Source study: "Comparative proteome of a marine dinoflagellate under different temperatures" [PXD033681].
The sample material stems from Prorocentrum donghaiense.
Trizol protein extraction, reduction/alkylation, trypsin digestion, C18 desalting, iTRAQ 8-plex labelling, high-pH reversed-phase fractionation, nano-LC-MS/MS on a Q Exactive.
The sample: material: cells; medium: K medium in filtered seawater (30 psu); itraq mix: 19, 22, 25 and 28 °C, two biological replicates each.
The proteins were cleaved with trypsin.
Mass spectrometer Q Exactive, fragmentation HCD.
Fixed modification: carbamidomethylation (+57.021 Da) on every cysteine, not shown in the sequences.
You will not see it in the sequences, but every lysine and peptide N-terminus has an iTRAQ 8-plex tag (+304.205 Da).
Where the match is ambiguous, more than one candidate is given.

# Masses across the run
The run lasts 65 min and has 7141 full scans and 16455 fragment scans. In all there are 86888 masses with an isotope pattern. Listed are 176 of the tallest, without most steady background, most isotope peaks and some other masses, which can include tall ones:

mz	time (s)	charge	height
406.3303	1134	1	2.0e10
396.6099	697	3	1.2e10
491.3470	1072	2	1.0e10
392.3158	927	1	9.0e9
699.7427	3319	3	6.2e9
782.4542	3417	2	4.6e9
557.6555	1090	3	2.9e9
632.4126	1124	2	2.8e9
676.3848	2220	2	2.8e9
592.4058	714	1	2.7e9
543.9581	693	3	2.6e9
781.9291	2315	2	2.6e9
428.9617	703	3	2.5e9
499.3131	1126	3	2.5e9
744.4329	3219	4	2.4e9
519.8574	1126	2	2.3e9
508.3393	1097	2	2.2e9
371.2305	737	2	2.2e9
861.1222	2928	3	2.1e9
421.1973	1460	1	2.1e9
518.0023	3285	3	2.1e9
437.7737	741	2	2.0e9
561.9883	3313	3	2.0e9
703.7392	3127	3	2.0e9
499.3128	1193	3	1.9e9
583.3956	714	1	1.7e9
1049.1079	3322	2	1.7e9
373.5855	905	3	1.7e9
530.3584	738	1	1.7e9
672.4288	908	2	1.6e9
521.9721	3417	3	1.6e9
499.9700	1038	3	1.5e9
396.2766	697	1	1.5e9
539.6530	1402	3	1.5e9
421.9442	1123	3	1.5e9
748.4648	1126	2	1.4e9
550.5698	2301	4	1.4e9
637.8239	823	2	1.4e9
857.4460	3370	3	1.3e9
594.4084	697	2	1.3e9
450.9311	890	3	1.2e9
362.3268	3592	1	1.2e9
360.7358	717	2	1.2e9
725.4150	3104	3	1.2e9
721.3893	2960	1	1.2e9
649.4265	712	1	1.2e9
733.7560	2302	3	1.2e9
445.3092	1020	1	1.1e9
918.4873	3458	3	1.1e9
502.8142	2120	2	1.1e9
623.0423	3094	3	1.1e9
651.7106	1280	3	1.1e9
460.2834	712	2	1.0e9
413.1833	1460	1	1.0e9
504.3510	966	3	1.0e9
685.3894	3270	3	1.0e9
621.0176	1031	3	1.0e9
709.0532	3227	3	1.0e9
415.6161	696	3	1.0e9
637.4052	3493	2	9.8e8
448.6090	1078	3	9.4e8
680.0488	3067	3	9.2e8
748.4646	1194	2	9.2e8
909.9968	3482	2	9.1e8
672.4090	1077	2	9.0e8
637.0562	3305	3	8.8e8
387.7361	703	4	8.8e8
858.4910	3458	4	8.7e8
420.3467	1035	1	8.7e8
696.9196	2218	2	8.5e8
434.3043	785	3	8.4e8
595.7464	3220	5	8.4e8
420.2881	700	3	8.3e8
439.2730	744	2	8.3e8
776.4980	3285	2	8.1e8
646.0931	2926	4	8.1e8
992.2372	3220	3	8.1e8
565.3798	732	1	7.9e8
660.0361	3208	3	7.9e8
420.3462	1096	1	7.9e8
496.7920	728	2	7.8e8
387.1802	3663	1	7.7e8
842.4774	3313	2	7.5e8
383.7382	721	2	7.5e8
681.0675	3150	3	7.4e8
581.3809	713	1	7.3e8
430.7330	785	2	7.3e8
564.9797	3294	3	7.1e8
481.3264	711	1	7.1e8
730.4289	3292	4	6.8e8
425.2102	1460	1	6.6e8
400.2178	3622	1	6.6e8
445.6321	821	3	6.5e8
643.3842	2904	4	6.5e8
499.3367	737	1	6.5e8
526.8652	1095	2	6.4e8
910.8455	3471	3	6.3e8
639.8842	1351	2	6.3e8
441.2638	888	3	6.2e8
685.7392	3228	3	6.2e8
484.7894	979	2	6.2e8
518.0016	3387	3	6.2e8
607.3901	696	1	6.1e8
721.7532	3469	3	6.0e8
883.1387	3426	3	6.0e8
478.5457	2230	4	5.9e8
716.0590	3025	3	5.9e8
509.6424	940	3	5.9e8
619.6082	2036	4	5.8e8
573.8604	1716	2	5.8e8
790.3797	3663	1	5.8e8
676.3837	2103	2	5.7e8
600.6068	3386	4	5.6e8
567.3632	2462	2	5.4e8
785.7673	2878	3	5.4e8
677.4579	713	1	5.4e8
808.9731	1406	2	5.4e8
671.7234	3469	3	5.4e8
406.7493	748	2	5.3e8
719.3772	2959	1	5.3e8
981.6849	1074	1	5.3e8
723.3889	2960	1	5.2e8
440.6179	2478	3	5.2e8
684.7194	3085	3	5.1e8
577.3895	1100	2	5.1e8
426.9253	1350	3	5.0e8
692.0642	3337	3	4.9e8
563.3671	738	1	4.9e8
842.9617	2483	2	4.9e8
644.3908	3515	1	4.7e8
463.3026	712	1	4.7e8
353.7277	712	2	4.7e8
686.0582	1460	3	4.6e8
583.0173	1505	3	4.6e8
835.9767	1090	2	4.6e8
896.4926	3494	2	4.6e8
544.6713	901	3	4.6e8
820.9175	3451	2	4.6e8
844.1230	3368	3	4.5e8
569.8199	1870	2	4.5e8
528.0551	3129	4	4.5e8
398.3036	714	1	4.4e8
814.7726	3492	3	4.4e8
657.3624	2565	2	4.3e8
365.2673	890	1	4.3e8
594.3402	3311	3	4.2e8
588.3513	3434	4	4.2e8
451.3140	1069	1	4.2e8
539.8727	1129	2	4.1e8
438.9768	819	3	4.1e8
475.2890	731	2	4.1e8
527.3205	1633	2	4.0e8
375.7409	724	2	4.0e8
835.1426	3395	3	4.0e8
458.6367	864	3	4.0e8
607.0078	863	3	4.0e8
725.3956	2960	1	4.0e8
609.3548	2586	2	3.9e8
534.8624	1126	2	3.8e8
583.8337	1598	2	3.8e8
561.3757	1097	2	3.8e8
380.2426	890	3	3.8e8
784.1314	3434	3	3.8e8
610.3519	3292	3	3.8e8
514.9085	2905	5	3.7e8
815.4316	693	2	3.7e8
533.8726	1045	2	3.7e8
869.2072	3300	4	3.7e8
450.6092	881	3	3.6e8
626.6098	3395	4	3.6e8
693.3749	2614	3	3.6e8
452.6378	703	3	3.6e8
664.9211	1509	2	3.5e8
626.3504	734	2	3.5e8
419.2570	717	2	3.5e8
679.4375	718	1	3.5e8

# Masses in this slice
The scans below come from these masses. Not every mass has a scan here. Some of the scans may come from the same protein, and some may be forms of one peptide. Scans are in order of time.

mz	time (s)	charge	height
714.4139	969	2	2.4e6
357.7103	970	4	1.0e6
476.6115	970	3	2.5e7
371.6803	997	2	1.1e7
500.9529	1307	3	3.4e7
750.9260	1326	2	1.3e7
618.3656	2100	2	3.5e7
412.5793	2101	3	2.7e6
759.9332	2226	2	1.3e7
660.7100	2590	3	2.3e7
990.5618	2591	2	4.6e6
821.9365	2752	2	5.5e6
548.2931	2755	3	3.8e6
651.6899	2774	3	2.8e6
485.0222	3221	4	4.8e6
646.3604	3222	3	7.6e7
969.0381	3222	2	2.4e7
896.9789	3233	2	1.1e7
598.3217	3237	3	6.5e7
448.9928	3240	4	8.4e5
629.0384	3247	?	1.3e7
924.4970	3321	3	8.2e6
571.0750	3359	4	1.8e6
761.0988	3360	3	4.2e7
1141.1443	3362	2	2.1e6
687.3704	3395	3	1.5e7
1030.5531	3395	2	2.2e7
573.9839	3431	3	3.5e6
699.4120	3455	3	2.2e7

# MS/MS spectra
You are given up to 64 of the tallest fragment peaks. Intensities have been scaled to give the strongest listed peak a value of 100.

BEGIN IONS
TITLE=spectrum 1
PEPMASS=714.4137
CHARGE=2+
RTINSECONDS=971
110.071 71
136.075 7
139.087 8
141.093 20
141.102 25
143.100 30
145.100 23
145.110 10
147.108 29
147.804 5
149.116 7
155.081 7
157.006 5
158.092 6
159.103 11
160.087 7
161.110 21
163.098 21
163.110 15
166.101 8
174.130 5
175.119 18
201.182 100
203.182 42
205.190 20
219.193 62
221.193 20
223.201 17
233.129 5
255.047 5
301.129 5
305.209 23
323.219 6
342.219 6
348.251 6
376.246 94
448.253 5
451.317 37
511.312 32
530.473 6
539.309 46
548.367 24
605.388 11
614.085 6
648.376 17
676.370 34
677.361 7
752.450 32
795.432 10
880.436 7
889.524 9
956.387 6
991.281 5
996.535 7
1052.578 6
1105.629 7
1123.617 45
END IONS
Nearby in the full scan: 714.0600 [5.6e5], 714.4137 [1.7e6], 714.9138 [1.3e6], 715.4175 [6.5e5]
Likeliest peptide: AYHFGPK - fairly confident, 85%
Annotated peaks:
| m/z | ion |
|---|---|
| 110.071 | imm(H) |
| 136.075 | imm(Y) |
| 305.209 | tag ion |
| 348.251 | a1 |
| 376.246 | b1 |
| 451.317 | y1 |
| 511.312 | a2 |
| 539.309 | b2 |
| 548.367 | y2 |
| 605.388 | y3 |
| 648.376 | a3 |
| 676.370 | b3 |
| 752.450 | y4 |
| 889.524 | y5 |
| 1052.578 | y6 |

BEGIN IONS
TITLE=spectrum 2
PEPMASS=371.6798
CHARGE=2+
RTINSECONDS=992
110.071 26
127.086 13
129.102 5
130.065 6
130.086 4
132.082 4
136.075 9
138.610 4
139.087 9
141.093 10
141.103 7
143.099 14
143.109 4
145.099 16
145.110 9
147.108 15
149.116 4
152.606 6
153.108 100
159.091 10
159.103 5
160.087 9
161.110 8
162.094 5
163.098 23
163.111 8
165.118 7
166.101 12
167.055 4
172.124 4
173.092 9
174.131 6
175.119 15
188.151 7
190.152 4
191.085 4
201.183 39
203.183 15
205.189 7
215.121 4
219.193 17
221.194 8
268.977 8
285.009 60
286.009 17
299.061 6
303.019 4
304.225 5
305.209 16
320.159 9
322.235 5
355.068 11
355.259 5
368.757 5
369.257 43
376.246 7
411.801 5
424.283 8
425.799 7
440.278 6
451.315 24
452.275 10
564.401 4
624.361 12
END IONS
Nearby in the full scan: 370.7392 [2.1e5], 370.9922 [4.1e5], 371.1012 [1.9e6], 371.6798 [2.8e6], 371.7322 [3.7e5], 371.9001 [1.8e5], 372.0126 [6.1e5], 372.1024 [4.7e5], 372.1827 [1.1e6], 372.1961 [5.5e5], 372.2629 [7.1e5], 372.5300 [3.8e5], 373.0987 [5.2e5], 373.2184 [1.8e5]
Likeliest peptide: unidentified

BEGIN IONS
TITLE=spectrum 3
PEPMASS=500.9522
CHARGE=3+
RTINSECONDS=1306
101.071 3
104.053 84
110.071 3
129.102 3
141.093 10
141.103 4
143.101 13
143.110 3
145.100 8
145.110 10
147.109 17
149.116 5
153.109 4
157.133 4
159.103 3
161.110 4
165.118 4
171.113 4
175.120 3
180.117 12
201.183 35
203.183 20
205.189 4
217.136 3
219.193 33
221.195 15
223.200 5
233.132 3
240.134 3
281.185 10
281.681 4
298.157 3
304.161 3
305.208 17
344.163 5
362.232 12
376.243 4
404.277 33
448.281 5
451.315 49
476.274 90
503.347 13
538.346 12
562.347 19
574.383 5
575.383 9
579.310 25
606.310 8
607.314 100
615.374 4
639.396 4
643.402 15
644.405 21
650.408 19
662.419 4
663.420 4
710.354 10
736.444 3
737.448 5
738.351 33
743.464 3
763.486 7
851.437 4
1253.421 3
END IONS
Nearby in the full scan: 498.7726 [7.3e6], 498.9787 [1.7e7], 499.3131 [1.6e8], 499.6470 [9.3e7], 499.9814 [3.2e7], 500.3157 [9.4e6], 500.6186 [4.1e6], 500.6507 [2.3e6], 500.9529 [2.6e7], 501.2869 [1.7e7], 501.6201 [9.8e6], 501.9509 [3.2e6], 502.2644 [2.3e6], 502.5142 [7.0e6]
Likeliest peptide: GNMMLAQK - confident, 99%
Annotated peaks:
| m/z | ion |
|---|---|
| 101.071 | imm(Q) |
| 104.053 | imm(M) |
| 305.208 | tag ion |
| 362.232 | b1 |
| 448.281 | a2 |
| 451.315 | y1 |
| 476.274 | b2 |
| 562.347 | y2-17 |
| 607.314 | b3 |
| 650.408 | y3 |
| 710.354 | a4 |
| 738.351 | b4 |
| 763.486 | y4 |
| 851.437 | b5 |

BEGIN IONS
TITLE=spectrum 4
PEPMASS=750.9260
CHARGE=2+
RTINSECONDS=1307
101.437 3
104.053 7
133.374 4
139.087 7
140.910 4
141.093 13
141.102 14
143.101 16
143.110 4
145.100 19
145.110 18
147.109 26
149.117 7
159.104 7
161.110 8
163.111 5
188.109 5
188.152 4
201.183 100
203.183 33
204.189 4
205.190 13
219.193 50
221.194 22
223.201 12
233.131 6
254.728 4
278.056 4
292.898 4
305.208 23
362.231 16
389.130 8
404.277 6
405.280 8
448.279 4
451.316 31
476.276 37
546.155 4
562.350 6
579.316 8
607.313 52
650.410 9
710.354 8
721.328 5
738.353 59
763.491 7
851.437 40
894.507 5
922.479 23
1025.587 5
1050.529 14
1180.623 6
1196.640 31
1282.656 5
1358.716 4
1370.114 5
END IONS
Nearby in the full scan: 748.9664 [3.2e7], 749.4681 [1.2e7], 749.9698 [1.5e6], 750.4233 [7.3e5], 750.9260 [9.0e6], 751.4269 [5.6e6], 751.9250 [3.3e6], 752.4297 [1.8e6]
The same neutral mass as scan 3, at another charge and at about the same time. Shared peaks include scan 3's b1, b2, b3, b4, b5, y1, y3 and y4.
Likeliest peptide: GNMMLAQK - confident, 99%
Annotated peaks:
| m/z | ion |
|---|---|
| 104.053 | imm(M) |
| 362.231 | b1 |
| 448.279 | a2 |
| 451.316 | y1 |
| 476.276 | b2 |
| 562.350 | y2-17 |
| 579.316 | a3 |
| 607.313 | b3 |
| 650.410 | y3 |
| 710.354 | a4 |
| 721.328 | b4-17 |
| 738.353 | b4 |
| 763.491 | y4 |
| 851.437 | b5 |
| 922.479 | b6 |
| 1050.529 | b7 |

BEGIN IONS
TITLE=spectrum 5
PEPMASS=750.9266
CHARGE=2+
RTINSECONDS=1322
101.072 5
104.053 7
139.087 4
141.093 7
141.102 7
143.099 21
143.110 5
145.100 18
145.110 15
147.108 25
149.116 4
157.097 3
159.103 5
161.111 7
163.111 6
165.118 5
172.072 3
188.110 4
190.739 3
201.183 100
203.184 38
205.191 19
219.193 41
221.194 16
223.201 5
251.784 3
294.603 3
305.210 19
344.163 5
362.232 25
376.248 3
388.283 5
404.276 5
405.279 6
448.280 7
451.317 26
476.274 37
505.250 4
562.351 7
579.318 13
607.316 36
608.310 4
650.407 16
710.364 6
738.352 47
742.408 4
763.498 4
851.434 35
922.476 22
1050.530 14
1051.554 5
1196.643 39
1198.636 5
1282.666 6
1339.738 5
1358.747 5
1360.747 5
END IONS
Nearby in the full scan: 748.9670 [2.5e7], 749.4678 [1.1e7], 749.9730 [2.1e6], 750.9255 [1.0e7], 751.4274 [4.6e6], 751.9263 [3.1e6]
Same precursor as scan 4 and at about the same time. Shared peaks include scan 4's b3, b4, b5, b6, b7, y1, y3 and y4.
Likeliest peptide: GNMMLAQK - confident, 99%
Annotated peaks:
| m/z | ion |
|---|---|
| 101.072 | imm(Q) |
| 104.053 | imm(M) |
| 305.210 | tag ion |
| 362.232 | b1 |
| 448.280 | a2 |
| 451.317 | y1 |
| 476.274 | b2 |
| 562.351 | y2-17 |
| 579.318 | a3 |
| 607.316 | b3 |
| 650.407 | y3 |
| 710.364 | a4 |
| 738.352 | b4 |
| 742.408 | parent-17^2 |
| 763.498 | y4 |
| 851.434 | b5 |
| 922.476 | b6 |
| 1050.530 | b7 |

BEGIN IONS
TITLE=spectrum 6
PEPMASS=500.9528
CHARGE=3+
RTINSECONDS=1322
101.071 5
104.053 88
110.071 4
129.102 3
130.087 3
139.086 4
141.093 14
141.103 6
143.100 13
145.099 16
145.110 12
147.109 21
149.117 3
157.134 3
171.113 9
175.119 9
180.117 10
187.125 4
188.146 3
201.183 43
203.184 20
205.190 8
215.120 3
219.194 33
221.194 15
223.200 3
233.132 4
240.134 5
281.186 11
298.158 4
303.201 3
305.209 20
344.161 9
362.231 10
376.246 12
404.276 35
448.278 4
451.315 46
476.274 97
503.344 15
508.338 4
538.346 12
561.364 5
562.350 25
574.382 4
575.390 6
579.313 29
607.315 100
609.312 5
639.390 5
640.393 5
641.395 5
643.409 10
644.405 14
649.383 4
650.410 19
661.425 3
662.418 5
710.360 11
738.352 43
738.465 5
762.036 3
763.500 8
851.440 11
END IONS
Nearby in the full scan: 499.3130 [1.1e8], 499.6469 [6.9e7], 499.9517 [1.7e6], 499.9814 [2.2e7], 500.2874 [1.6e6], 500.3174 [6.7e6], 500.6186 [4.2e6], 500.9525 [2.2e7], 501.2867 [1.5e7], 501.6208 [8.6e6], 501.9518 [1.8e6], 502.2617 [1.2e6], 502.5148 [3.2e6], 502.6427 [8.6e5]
The same neutral mass as scan 4, at another charge and at about the same time. The peaks in common include scan 4's b1, b2, b3, b4, b5, y1, y3 and y4.
Likeliest peptide: GNMMLAQK - confident, 98%
Annotated peaks:
| m/z | ion |
|---|---|
| 101.071 | imm(Q) |
| 104.053 | imm(M) |
| 305.209 | tag ion |
| 362.231 | b1 |
| 448.278 | a2 |
| 451.315 | y1 |
| 476.274 | b2 |
| 561.364 | y2-18 |
| 562.350 | y2-17 |
| 579.313 | a3 |
| 607.315 | b3 |
| 650.410 | y3 |
| 710.360 | a4 |
| 738.352 | b4 |
| 763.500 | y4 |
| 851.440 | b5 |

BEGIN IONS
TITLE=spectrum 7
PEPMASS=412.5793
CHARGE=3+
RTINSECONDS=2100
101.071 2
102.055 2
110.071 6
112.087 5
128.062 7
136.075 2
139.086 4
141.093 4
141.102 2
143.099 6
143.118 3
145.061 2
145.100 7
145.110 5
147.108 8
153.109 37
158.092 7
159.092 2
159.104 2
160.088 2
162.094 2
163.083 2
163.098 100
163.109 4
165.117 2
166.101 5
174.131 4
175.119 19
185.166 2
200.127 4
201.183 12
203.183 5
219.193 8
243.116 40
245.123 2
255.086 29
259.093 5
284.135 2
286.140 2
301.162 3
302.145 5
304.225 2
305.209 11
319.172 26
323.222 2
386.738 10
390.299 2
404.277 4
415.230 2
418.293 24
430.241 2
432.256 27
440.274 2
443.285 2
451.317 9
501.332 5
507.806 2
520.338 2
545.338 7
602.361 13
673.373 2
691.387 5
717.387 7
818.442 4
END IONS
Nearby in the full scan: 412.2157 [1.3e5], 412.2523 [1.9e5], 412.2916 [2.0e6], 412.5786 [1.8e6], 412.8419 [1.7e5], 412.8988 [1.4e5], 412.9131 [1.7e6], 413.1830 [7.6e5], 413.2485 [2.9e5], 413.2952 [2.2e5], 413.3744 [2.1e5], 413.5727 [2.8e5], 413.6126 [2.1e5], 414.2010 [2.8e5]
Likeliest peptide: LTN[+0.9840]GLLGSR - confident, 99%
Annotated peaks:
| m/z | ion |
|---|---|
| 112.087 | imm(R-17) |
| 158.092 | y1-17 |
| 160.088 | y3^2 |
| 175.119 | y1 |
| 245.123 | y2-17 |
| 286.140 | int N[+0.9840]GL |
| 301.162 | y3-18 |
| 302.145 | y3-17 |
| 305.209 | tag ion |
| 319.172 | y3 |
| 390.299 | a1 |
| 415.230 | y4-17 |
| 418.293 | b1 |
| 432.256 | y4 |
| 501.332 | b2-18 |
| 545.338 | y5 |
| 602.361 | y6 |
| 673.373 | b4-18 |
| 691.387 | b4 |
| 717.387 | y7 |
| 818.442 | y8 |

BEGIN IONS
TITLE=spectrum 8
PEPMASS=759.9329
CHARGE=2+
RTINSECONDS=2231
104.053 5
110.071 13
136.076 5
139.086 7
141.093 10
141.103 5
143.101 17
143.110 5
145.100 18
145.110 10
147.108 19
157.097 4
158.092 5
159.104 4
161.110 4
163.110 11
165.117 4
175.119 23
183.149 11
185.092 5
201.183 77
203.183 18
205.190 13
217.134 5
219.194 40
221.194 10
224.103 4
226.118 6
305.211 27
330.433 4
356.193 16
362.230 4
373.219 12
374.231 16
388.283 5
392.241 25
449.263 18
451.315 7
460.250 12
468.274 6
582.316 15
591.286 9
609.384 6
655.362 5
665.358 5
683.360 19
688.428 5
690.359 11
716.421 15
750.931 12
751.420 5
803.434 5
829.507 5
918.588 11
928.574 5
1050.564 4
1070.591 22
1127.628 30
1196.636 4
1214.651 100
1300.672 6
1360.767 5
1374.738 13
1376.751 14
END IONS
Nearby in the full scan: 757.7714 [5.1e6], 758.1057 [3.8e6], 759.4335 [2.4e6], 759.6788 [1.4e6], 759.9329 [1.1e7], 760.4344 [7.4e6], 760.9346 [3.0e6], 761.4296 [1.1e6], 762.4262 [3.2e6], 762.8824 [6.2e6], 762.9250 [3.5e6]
Likeliest peptide: SGPGLLVMSPTR - confident, 99%
Annotated peaks:
| m/z | ion |
|---|---|
| 104.053 | imm(M) |
| 158.092 | y1-17 |
| 175.119 | y1 |
| 305.211 | tag ion |
| 356.193 | y3-17 |
| 373.219 | y3 |
| 392.241 | b1 |
| 449.263 | b2 |
| 460.250 | y4 |
| 591.286 | y5 |
| 688.428 | a5 |
| 690.359 | y6 |
| 716.421 | b5 |
| 750.931 | parent-18^2 |
| 751.420 | parent-17^2 |
| 803.434 | y7 |
| 829.507 | b6 |
| 928.574 | b7 |
| 1070.591 | y10 |
| 1127.628 | y11 |

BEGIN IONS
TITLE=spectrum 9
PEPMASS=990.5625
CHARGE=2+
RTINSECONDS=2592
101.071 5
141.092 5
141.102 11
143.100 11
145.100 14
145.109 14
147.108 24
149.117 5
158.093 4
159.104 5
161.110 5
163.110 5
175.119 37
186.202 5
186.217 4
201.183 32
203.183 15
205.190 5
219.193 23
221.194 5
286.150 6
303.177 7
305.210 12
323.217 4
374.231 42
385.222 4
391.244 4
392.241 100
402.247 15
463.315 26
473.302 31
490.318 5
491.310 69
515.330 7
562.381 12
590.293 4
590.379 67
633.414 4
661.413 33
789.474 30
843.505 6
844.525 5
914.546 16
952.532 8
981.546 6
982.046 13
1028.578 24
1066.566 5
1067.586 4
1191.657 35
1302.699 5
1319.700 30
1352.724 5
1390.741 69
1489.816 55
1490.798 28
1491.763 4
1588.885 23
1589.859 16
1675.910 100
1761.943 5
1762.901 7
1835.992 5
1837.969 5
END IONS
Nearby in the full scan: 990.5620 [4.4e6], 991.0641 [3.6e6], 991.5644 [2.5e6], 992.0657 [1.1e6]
Likeliest peptide: SVVAQYNASQLIVQR - confident, 99%
Annotated peaks:
| m/z | ion |
|---|---|
| 101.071 | imm(Q) |
| 158.093 | y1-17 |
| 175.119 | y1 |
| 286.150 | y2-17 |
| 303.177 | y2 |
| 305.210 | tag ion |
| 385.222 | y3-17 |
| 392.241 | b1 |
| 402.247 | y3 |
| 463.315 | a2 |
| 473.302 | b2-18 |
| 491.310 | b2 |
| 515.330 | y4 |
| 562.381 | a3 |
| 590.379 | b3 |
| 661.413 | b4 |
| 789.474 | b5 |
| 843.505 | y7 |
| 914.546 | y8 |
| 952.532 | b6 |
| 981.546 | parent-18^2 |
| 982.046 | parent-17^2 |
| 1028.578 | y9 |
| 1066.566 | b7 |
| 1191.657 | y10 |
| 1302.699 | y11-17 |
| 1319.700 | y11 |
| 1352.724 | b10 |
| 1390.741 | y12 |
| 1489.816 | y13 |
| 1588.885 | y14 |

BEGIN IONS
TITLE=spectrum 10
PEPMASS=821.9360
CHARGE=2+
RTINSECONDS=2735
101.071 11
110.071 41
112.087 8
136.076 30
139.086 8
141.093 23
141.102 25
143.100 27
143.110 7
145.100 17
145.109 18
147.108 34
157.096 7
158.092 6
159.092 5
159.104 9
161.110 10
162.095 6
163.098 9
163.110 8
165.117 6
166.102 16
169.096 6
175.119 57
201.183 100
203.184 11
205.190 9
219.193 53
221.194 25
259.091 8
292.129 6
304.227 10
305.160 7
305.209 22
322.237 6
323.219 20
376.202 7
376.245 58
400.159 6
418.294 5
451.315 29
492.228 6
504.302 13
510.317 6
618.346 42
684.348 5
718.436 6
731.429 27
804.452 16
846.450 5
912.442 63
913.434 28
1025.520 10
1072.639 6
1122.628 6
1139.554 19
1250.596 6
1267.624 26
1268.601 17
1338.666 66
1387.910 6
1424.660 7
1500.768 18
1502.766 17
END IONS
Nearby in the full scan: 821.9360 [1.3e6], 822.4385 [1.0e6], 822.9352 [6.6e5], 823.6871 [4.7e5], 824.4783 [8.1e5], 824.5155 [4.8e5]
Likeliest peptide: AQNLPMAGYAFR - confident, 99%
Annotated peaks:
| m/z | ion |
|---|---|
| 101.071 | imm(Q) |
| 112.087 | imm(R-17) |
| 136.076 | imm(Y) |
| 158.092 | y1-17 |
| 175.119 | y1 |
| 292.129 | int AGY |
| 305.160 | y2-17 |
| 305.209 | tag ion |
| 376.202 | y3-17 |
| 376.245 | b1 |
| 504.302 | b2 |
| 618.346 | b3 |
| 684.348 | y6 |
| 731.429 | b4 |
| 912.442 | y8 |
| 1025.520 | y9 |
| 1139.554 | y10 |
| 1250.596 | y11-17 |
| 1267.624 | y11 |

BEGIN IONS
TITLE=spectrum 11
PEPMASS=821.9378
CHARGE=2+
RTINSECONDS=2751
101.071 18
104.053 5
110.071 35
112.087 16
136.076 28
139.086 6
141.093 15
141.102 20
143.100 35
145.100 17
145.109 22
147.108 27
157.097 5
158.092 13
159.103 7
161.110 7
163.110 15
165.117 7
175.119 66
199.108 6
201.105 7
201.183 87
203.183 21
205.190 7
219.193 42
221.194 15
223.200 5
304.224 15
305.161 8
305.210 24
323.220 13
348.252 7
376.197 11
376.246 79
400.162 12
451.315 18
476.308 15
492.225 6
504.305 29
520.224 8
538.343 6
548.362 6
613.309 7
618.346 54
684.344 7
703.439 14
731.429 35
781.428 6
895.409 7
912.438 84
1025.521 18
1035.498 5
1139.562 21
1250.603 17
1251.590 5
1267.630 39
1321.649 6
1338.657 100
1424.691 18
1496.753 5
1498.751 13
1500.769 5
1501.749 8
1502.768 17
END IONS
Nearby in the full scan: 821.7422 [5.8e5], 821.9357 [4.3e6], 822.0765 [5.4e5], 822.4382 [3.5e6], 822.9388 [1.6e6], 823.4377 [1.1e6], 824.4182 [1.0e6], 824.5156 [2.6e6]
Same precursor as scan 10 and at about the same time. The peaks in common include that scan's b3, b4, y1, y6, y8, y9, y10 and y11.
Likeliest peptide: AQNLPMAGYAFR - confident, 99%
Annotated peaks:
| m/z | ion |
|---|---|
| 101.071 | imm(Q) |
| 104.053 | imm(M) |
| 112.087 | imm(R-17) |
| 136.076 | imm(Y) |
| 158.092 | y1-17 |
| 175.119 | y1 |
| 305.161 | y2-17 |
| 305.210 | tag ion |
| 348.252 | a1 |
| 376.197 | y3-17 |
| 376.246 | b1 |
| 476.308 | a2 |
| 504.305 | b2 |
| 520.224 | int PMAGY |
| 613.309 | y5 |
| 618.346 | b3 |
| 684.344 | y6 |
| 703.439 | a4 |
| 731.429 | b4 |
| 895.409 | y8-17 |
| 912.438 | y8 |
| 1025.521 | y9 |
| 1139.562 | y10 |
| 1250.603 | y11-17 |
| 1267.630 | y11 |

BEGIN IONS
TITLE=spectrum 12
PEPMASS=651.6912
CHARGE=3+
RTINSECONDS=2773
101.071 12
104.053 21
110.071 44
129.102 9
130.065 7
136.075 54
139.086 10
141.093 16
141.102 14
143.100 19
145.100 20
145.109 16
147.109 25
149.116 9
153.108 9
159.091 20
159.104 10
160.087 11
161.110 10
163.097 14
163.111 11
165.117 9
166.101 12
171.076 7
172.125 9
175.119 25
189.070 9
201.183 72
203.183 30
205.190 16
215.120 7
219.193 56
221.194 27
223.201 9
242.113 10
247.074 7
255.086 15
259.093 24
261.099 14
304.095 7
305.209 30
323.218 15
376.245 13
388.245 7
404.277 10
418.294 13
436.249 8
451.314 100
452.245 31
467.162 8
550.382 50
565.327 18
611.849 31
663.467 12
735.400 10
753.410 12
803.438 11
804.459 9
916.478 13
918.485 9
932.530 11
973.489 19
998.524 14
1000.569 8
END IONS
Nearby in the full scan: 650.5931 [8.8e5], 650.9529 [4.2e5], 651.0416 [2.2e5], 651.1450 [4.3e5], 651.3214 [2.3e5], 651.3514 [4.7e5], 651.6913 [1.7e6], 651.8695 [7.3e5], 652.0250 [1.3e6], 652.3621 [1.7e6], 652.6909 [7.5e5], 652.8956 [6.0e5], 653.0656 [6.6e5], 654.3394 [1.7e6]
Likeliest peptide: M[+15.9949]ISTYGMDALVK - confident, 99%
Annotated peaks:
| m/z | ion |
|---|---|
| 104.053 | imm(M) |
| 136.075 | imm(Y) |
| 304.095 | int GMD |
| 305.209 | tag ion |
| 451.314 | y1 |
| 452.245 | b1 |
| 550.382 | y2 |
| 565.327 | b2 |
| 663.467 | y3 |
| 735.400 | b4-18 |
| 753.410 | b4 |
| 973.489 | b6 |

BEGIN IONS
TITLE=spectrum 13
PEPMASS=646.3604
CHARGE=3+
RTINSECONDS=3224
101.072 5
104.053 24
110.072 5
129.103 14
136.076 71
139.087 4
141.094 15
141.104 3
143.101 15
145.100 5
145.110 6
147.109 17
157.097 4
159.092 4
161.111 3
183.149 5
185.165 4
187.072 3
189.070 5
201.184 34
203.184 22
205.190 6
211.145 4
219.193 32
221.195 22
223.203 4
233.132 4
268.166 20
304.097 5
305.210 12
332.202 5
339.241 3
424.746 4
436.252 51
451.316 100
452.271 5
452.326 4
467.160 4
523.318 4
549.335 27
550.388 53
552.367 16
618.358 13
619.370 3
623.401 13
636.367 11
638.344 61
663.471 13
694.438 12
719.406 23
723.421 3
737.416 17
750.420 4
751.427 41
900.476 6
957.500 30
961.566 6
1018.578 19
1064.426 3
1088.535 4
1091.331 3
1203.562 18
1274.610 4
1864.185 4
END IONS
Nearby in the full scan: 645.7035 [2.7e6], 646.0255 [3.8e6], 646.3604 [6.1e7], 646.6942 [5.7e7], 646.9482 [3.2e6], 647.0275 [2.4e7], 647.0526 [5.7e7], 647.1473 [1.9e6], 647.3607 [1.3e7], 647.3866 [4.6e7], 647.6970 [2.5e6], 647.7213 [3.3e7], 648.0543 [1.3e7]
Against scan 12, this peptide measures about 15.99 Da lighter. The peaks in common include that scan's y1, y2 and y3. Moved by the same mass: scan 12's b1 to 436.252, b2 to 549.335, b4 to 737.416, b6 to 957.500.
Likeliest peptide: MISTYGMDALVK - confident, 99%
Annotated peaks:
| m/z | ion |
|---|---|
| 104.053 | imm(M) |
| 136.076 | imm(Y) |
| 187.072 | int DA |
| 189.070 | int GM |
| 304.097 | int GMD |
| 305.210 | tag ion |
| 436.252 | b1 |
| 451.316 | y1 |
| 467.160 | int YGMD |
| 549.335 | b2 |
| 550.388 | y2 |
| 618.358 | b3-18 |
| 636.367 | b3 |
| 663.471 | y3 |
| 719.406 | b4-18 |
| 737.416 | b4 |
| 900.476 | b5 |
| 957.500 | b6 |
| 1088.535 | b7 |
| 1203.562 | b8 |
| 1274.610 | b9 |

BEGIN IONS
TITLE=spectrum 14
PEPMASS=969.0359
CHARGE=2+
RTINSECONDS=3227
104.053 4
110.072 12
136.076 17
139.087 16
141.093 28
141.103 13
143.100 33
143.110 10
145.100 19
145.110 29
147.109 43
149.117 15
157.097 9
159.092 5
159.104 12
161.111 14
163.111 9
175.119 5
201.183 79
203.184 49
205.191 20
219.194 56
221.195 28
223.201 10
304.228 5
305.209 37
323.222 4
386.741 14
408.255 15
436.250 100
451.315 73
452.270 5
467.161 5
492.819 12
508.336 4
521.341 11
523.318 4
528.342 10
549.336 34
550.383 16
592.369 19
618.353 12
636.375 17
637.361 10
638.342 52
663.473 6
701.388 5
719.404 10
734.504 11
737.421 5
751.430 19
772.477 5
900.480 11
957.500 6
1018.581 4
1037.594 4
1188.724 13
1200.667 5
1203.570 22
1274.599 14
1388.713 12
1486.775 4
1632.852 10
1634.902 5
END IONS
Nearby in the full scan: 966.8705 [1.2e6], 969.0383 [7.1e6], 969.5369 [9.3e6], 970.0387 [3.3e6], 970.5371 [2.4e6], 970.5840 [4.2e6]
Same neutral mass as scan 13, at another charge and at about the same time. Recurring here: scan 13's b4, b5, b6, b8, b9, y1, y2 and y3.
Likeliest peptide: MISTYGMDALVK - confident, 99%
Annotated peaks:
| m/z | ion |
|---|---|
| 104.053 | imm(M) |
| 136.076 | imm(Y) |
| 305.209 | tag ion |
| 408.255 | a1 |
| 436.250 | b1 |
| 451.315 | y1 |
| 467.161 | int YGMD |
| 521.341 | a2 |
| 549.336 | b2 |
| 550.383 | y2 |
| 618.353 | b3-18 |
| 636.375 | b3 |
| 663.473 | y3 |
| 719.404 | b4-18 |
| 734.504 | y4 |
| 737.421 | b4 |
| 751.430 | y11^2 |
| 900.480 | b5 |
| 957.500 | b6 |
| 1037.594 | y7 |
| 1200.667 | y8 |
| 1203.570 | b8 |
| 1274.599 | b9 |
| 1388.713 | y10 |
| 1486.775 | b11 |

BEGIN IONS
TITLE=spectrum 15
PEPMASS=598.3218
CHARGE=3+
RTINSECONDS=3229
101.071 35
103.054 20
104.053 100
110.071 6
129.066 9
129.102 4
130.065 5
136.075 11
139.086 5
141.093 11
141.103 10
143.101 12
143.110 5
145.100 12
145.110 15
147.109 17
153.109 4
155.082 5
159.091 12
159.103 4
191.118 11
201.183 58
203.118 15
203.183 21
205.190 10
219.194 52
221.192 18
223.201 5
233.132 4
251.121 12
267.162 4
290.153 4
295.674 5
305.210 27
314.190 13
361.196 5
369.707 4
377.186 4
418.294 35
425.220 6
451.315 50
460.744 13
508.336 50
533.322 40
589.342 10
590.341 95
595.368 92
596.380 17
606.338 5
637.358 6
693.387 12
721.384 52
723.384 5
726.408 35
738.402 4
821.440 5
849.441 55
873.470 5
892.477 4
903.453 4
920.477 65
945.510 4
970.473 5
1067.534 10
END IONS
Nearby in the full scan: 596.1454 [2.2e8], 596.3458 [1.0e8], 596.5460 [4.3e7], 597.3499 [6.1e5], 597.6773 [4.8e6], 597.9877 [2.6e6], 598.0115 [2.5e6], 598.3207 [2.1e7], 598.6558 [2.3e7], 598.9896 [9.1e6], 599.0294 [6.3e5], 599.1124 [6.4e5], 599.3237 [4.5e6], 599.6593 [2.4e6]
Likeliest peptide: LDGMQAFMSGK - confident, 99%
Annotated peaks:
| m/z | ion |
|---|---|
| 101.071 | imm(Q) |
| 104.053 | imm(M) |
| 305.210 | tag ion |
| 418.294 | b1 |
| 451.315 | y1 |
| 508.336 | y2 |
| 533.322 | b2 |
| 590.341 | b3 |
| 595.368 | y3 |
| 693.387 | a4 |
| 721.384 | b4 |
| 726.408 | y4 |
| 821.440 | a5 |
| 849.441 | b5 |
| 873.470 | y5 |
| 892.477 | a6 |
| 903.453 | b6-17 |
| 920.477 | b6 |
| 1067.534 | b7 |

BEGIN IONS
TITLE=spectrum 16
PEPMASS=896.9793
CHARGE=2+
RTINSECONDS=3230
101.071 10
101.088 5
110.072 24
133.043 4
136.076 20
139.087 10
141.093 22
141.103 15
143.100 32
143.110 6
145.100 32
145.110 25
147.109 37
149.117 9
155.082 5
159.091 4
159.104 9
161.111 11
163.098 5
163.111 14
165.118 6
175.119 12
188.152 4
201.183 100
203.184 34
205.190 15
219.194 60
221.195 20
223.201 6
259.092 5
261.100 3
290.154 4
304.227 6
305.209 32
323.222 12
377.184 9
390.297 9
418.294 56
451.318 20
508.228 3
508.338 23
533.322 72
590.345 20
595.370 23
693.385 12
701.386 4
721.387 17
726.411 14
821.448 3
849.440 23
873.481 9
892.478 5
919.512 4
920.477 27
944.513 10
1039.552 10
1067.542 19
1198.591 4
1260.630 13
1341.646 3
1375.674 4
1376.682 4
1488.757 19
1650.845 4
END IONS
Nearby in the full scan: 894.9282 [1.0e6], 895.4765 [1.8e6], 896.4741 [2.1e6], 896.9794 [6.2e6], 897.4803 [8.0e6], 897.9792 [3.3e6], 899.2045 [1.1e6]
The same neutral mass as scan 15, at another charge and at about the same time. Shared peaks include scan 15's b5, b6, b7, y1, y2, y3, y4 and y5.
Likeliest peptide: LDGMQAFMSGK - confident, 99%
Annotated peaks:
| m/z | ion |
|---|---|
| 101.071 | imm(Q) |
| 305.209 | tag ion |
| 390.297 | a1 |
| 418.294 | b1 |
| 451.318 | y1 |
| 508.338 | y2 |
| 533.322 | b2 |
| 590.345 | b3 |
| 595.370 | y3 |
| 693.385 | a4 |
| 721.387 | b4 |
| 726.411 | y4 |
| 821.448 | a5 |
| 849.440 | b5 |
| 873.481 | y5 |
| 892.478 | a6 |
| 920.477 | b6 |
| 944.513 | y6 |
| 1039.552 | a7 |
| 1067.542 | b7 |
| 1198.591 | b8 |
| 1260.630 | y9 |
| 1375.674 | y10 |
| 1376.682 | y10 M+1 |

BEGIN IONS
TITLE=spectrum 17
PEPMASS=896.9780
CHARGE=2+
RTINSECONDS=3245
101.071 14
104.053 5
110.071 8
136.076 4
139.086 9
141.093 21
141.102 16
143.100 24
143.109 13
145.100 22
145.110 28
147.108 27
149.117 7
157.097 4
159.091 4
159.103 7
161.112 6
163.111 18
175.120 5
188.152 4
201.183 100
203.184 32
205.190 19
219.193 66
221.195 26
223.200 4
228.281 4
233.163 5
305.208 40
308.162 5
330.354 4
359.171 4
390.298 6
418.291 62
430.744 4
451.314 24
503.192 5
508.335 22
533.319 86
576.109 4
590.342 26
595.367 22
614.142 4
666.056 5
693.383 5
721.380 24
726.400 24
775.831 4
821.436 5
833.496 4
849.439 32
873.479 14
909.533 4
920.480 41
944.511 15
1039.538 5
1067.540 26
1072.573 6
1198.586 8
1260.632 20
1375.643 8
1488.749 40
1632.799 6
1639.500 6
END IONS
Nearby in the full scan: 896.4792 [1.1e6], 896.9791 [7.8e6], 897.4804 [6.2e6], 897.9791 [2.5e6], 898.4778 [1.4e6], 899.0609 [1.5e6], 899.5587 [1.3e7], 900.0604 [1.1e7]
Same neutral mass as scan 15, in a different charge state and at about the same time. Shared peaks include that scan's b5, b6, b7, y1, y2, y3, y4 and y5.
Likeliest peptide: LDGMQAFMSGK - confident, 99%
Annotated peaks:
| m/z | ion |
|---|---|
| 101.071 | imm(Q) |
| 104.053 | imm(M) |
| 305.208 | tag ion |
| 390.298 | a1 |
| 418.291 | b1 |
| 451.314 | y1 |
| 508.335 | y2 |
| 533.319 | b2 |
| 590.342 | b3 |
| 595.367 | y3 |
| 693.383 | a4 |
| 721.380 | b4 |
| 726.400 | y4 |
| 849.439 | b5 |
| 873.479 | y5 |
| 920.480 | b6 |
| 944.511 | y6 |
| 1067.540 | b7 |
| 1072.573 | y7 |
| 1198.586 | b8 |
| 1260.632 | y9 |
| 1375.643 | y10 |

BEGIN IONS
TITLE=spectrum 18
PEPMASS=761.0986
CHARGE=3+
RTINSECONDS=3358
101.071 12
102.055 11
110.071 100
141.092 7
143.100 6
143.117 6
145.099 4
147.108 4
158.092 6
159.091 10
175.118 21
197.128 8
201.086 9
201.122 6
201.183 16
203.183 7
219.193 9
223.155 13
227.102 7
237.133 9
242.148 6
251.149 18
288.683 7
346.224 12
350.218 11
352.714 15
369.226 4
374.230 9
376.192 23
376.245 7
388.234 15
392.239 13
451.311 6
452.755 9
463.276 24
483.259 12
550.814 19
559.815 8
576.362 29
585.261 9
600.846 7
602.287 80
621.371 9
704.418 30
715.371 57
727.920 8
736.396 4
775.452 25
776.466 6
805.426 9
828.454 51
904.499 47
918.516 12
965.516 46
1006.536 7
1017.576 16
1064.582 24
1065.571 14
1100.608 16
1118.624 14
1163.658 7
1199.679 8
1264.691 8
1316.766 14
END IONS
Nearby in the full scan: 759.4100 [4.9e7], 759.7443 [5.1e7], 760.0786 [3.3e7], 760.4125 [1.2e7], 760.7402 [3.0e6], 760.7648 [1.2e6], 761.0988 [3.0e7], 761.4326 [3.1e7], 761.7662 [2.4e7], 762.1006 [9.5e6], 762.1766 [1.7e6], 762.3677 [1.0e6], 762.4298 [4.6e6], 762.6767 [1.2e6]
Likeliest peptide: SAIQAELTVVHLLPESGGR - confident, 99%
Annotated peaks:
| m/z | ion |
|---|---|
| 101.071 | imm(Q) |
| 102.055 | imm(E) |
| 110.071 | imm(H) |
| 158.092 | y1-17 |
| 175.118 | y1 |
| 201.086 | int AE |
| 201.122 | int TV |
| 223.155 | int HL-28 |
| 227.102 | int PE |
| 237.133 | int VH |
| 242.148 | int IQ |
| 251.149 | int HL |
| 350.218 | int VHL |
| 376.192 | y4 |
| 392.239 | b1 |
| 463.276 | b2 |
| 483.259 | y9^2 |
| 576.362 | b3 |
| 585.261 | y6-17 |
| 602.287 | y6 |
| 704.418 | b4 |
| 715.371 | y7 |
| 775.452 | b5 |
| 828.454 | y8 |
| 904.499 | b6 |
| 965.516 | y9 |
| 1017.576 | b7 |
| 1064.582 | y10 |
| 1100.608 | b8-18 |
| 1118.624 | b8 |
| 1163.658 | y11 |
| 1199.679 | b9-18 |
| 1264.691 | y12 |
| 1316.766 | b10 |

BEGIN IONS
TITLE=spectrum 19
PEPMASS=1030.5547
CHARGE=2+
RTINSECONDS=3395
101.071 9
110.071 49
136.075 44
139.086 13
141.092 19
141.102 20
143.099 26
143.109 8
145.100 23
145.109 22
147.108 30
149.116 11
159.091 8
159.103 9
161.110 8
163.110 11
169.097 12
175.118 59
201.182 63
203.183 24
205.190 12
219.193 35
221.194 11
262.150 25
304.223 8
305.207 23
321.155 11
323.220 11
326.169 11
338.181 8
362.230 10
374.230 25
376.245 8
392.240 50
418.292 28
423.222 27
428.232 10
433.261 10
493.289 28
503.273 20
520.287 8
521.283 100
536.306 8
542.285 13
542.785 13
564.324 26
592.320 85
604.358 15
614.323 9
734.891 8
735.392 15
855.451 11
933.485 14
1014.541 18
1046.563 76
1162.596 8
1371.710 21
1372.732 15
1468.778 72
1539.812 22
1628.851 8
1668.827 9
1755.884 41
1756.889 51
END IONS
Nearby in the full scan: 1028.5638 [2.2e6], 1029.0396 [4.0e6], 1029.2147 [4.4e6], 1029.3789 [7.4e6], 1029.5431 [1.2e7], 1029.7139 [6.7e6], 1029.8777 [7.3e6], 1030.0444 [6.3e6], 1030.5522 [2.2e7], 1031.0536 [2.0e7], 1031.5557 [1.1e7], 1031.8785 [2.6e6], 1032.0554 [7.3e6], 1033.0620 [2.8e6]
Likeliest peptide: SEAPPLDLGYVYLYR - confident, 99%
Annotated peaks:
| m/z | ion |
|---|---|
| 136.075 | imm(Y) |
| 141.102 | int AP-28 |
| 169.097 | int AP |
| 175.118 | y1 |
| 321.155 | y2-17 |
| 326.169 | int PLD |
| 338.181 | y2 |
| 392.240 | b1 |
| 423.222 | int PPLD |
| 493.289 | a2 |
| 503.273 | b2-18 |
| 521.283 | b2 |
| 536.306 | int PPLDL |
| 564.324 | a3 |
| 592.320 | b3 |
| 614.323 | y4 |
| 734.891 | y12^2 |
| 735.392 | y12^2 M+1 |
| 933.485 | y7 |
| 1014.541 | b7 |
| 1046.563 | y8 |
| 1371.710 | y11 |
| 1468.778 | y12 |
| 1539.812 | y13 |
| 1668.827 | y14 |

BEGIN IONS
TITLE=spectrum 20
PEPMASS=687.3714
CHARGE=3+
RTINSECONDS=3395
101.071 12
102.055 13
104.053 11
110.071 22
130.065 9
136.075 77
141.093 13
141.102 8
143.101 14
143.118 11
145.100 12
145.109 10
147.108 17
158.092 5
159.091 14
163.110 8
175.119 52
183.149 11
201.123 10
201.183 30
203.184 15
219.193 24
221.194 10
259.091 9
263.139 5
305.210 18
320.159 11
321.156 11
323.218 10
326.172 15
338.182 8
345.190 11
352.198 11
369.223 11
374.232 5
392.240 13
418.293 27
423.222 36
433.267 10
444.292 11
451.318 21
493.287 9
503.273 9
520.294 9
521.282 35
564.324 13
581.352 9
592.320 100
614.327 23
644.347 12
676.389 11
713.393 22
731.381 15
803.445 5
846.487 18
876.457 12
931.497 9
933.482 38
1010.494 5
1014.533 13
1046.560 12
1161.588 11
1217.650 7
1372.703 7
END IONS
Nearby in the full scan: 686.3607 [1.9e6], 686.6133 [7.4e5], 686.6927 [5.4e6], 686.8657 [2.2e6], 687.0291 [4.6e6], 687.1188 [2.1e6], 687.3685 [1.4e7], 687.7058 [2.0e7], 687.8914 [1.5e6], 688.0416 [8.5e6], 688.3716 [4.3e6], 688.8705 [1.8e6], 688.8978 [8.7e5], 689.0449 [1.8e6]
The same neutral mass as scan 19, in a different charge state and at about the same time. The peaks in common include scan 19's b2, b3, b7, y1, y2, y4, y7 and y8.
Likeliest peptide: SEAPPLDLGYVYLYR - confident, 99%
Annotated peaks:
| m/z | ion |
|---|---|
| 102.055 | imm(E) |
| 136.075 | imm(Y) |
| 158.092 | y1-17 |
| 175.119 | y1 |
| 263.139 | int YV |
| 305.210 | tag ion |
| 320.159 | int GYV |
| 321.156 | y2-17 |
| 338.182 | y2 |
| 392.240 | b1 |
| 423.222 | int PPLD |
| 493.287 | a2 |
| 503.273 | b2-18 |
| 521.282 | b2 |
| 564.324 | a3 |
| 592.320 | b3 |
| 614.327 | y4 |
| 713.393 | y5 |
| 876.457 | y6 |
| 933.482 | y7 |
| 1014.533 | b7 |
| 1046.560 | y8 |
| 1161.588 | y9 |

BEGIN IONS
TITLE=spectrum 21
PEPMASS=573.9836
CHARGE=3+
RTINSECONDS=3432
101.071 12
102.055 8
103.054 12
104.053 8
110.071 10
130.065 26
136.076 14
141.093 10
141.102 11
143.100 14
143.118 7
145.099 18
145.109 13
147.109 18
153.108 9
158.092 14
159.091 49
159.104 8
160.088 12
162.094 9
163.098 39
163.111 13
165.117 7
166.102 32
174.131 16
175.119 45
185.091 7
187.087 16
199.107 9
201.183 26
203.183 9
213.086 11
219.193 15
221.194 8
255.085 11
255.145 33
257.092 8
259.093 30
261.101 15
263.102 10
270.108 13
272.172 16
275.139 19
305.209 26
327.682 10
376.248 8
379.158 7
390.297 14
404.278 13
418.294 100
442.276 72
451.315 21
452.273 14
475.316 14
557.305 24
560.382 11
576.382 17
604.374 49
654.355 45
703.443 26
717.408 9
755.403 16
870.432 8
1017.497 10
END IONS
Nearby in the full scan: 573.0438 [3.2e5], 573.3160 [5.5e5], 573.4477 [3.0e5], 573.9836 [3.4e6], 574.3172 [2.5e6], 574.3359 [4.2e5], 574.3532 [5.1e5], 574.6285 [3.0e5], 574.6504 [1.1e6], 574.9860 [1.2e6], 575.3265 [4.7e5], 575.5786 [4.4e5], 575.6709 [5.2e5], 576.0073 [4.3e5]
Likeliest peptide: LWVFDTPDGLPR - confident, 99%
Annotated peaks:
| m/z | ion |
|---|---|
| 158.092 | y1-17 |
| 159.091 | imm(W) |
| 175.119 | y1 |
| 185.091 | int PD-28 |
| 199.107 | int TP |
| 213.086 | int PD |
| 255.145 | y2-17 |
| 263.102 | int FD |
| 270.108 | int PDG |
| 272.172 | y2 |
| 327.682 | y6^2 |
| 390.297 | a1 |
| 418.294 | b1 |
| 442.276 | y4 |
| 557.305 | y5 |
| 576.382 | a2 |
| 604.374 | b2 |
| 654.355 | y6 |
| 703.443 | b3 |
| 755.403 | y7 |
| 870.432 | y8 |
| 1017.497 | y9 |

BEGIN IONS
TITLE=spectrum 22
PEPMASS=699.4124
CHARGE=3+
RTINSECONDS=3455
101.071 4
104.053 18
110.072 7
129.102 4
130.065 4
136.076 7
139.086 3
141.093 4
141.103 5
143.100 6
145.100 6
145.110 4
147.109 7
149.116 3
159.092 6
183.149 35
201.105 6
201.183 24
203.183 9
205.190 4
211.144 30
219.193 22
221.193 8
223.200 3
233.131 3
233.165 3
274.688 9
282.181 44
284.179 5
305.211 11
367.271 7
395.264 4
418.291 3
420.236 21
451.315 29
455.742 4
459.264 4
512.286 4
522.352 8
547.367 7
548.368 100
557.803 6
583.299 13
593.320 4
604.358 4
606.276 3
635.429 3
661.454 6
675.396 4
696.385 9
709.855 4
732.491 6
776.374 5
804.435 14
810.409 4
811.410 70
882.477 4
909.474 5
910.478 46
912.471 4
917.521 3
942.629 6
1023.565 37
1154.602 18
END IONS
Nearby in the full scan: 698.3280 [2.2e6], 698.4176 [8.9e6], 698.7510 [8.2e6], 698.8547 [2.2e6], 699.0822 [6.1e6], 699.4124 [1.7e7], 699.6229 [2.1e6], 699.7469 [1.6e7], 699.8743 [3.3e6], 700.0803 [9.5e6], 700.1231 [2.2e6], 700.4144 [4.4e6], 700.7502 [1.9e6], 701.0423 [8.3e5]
Likeliest peptide: DYLDVLMPIAIPK - confident, 99%
Annotated peaks:
| m/z | ion |
|---|---|
| 104.053 | imm(M) |
| 136.076 | imm(Y) |
| 183.149 | int PI-28 |
| 211.144 | int PI |
| 274.688 | y2^2 |
| 282.181 | int PIA |
| 305.211 | tag ion |
| 395.264 | int PIAI |
| 420.236 | b1 |
| 451.315 | y1 |
| 548.368 | y2 |
| 583.299 | b2 |
| 661.454 | y3 |
| 696.385 | b3 |
| 732.491 | y4 |
| 811.410 | b4 |
| 910.478 | b5 |
| 942.629 | y6 |
| 1023.565 | b6 |
| 1154.602 | b7 |

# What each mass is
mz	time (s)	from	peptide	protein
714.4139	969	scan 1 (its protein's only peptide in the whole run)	AYHFGPK	Cation efflux protein transmembrane domain-containing protein (A0ABN9XF56) (rests on one peptide)
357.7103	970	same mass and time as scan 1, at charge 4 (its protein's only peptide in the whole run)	AYHFGPK	Cation efflux protein transmembrane domain-containing protein (A0ABN9XF56) (rests on one peptide)
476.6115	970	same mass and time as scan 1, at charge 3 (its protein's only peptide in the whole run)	AYHFGPK	Cation efflux protein transmembrane domain-containing protein (A0ABN9XF56) (rests on one peptide)
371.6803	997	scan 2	unlabelled	-
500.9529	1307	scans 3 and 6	GNMMLAQK	SCP2 domain-containing protein (A0ABN9Y0G0)
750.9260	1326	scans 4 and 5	GNMMLAQK	SCP2 domain-containing protein (A0ABN9Y0G0)
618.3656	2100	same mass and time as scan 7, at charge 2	LTN[+0.9840]GLLGSR	Ubiquitin carboxyl-terminal hydrolase (A0ABN9WK10)
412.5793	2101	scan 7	LTN[+0.9840]GLLGSR	Ubiquitin carboxyl-terminal hydrolase (A0ABN9WK10)
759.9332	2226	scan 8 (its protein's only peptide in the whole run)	SGPGLLVMSPTR	RNA helicase (A0ABN9UA33) (rests on one peptide)
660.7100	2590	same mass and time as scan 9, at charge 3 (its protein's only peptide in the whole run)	SVVAQYNASQLIVQR	Prohibitin (A0ABN9WCF9) (rests on one peptide)
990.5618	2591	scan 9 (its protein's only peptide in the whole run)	SVVAQYNASQLIVQR	Prohibitin (A0ABN9WCF9) (rests on one peptide)
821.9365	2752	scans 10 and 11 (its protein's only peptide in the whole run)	AQNLPMAGYAFR	Ribosome biogenesis protein NOP53 (A0ABN9RZY7) (rests on one peptide)
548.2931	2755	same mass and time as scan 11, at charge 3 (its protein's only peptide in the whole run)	AQNLPMAGYAFR	Ribosome biogenesis protein NOP53 (A0ABN9RZY7) (rests on one peptide)
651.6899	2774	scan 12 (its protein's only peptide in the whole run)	M[+15.9949]ISTYGMDALVK	60S acidic ribosomal protein P1 (A0ABN9T1T1) (rests on one peptide)
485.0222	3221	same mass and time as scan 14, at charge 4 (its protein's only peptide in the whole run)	MISTYGMDALVK	60S acidic ribosomal protein P1 (A0ABN9T1T1) (rests on one peptide)
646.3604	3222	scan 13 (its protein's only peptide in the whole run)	MISTYGMDALVK	60S acidic ribosomal protein P1 (A0ABN9T1T1) (rests on one peptide)
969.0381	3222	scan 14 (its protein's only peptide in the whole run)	MISTYGMDALVK	60S acidic ribosomal protein P1 (A0ABN9T1T1) (rests on one peptide)
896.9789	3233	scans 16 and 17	LDGMQAFMSGK	SCP2 domain-containing protein (A0ABN9Y0G0)
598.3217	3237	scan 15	LDGMQAFMSGK	SCP2 domain-containing protein (A0ABN9Y0G0)
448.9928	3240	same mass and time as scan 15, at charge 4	LDGMQAFMSGK	SCP2 domain-containing protein (A0ABN9Y0G0)
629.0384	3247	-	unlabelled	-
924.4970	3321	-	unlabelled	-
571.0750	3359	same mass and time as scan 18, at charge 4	SAIQAELTVVHLLPESGGR	J domain-containing protein (A0ABN9SZK4)
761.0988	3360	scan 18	SAIQAELTVVHLLPESGGR	J domain-containing protein (A0ABN9SZK4)
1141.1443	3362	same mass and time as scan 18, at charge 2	SAIQAELTVVHLLPESGGR	J domain-containing protein (A0ABN9SZK4)
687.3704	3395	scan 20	SEAPPLDLGYVYLYR	Ubiquitin carboxyl-terminal hydrolase (A0ABN9WK10)
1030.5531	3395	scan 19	SEAPPLDLGYVYLYR	Ubiquitin carboxyl-terminal hydrolase (A0ABN9WK10)
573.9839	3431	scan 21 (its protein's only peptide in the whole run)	LWVFDTPDGLPR	WDR36/Utp21 N-terminal domain-containing protein (A0ABN9UG05) (rests on one peptide)
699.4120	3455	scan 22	DYLDVLMPIAIPK	J domain-containing protein (A0ABN9SZK4)

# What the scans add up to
- Scans 3, 4, 5, 6, 15, 16 and 17: 2 peptides of SCP2 domain-containing protein (PCOR1329_LOCUS80537, A0ABN9Y0G0, Prorocentrum cordatum). These scans cover residues 55-65 and 70-77 of its 86 residues.
- Scans 7, 19 and 20: 2 peptides of Ubiquitin carboxyl-terminal hydrolase (PCOR1329_LOCUS67104, A0ABN9WK10, Prorocentrum cordatum). These scans cover residues 382-390 and 787-801 of its 893 residues.
- Scans 18 and 22: 2 peptides of J domain-containing protein (PCOR1329_LOCUS34097, A0ABN9SZK4, Prorocentrum cordatum). These scans cover residues 56-68 and 398-416 of its 449 residues.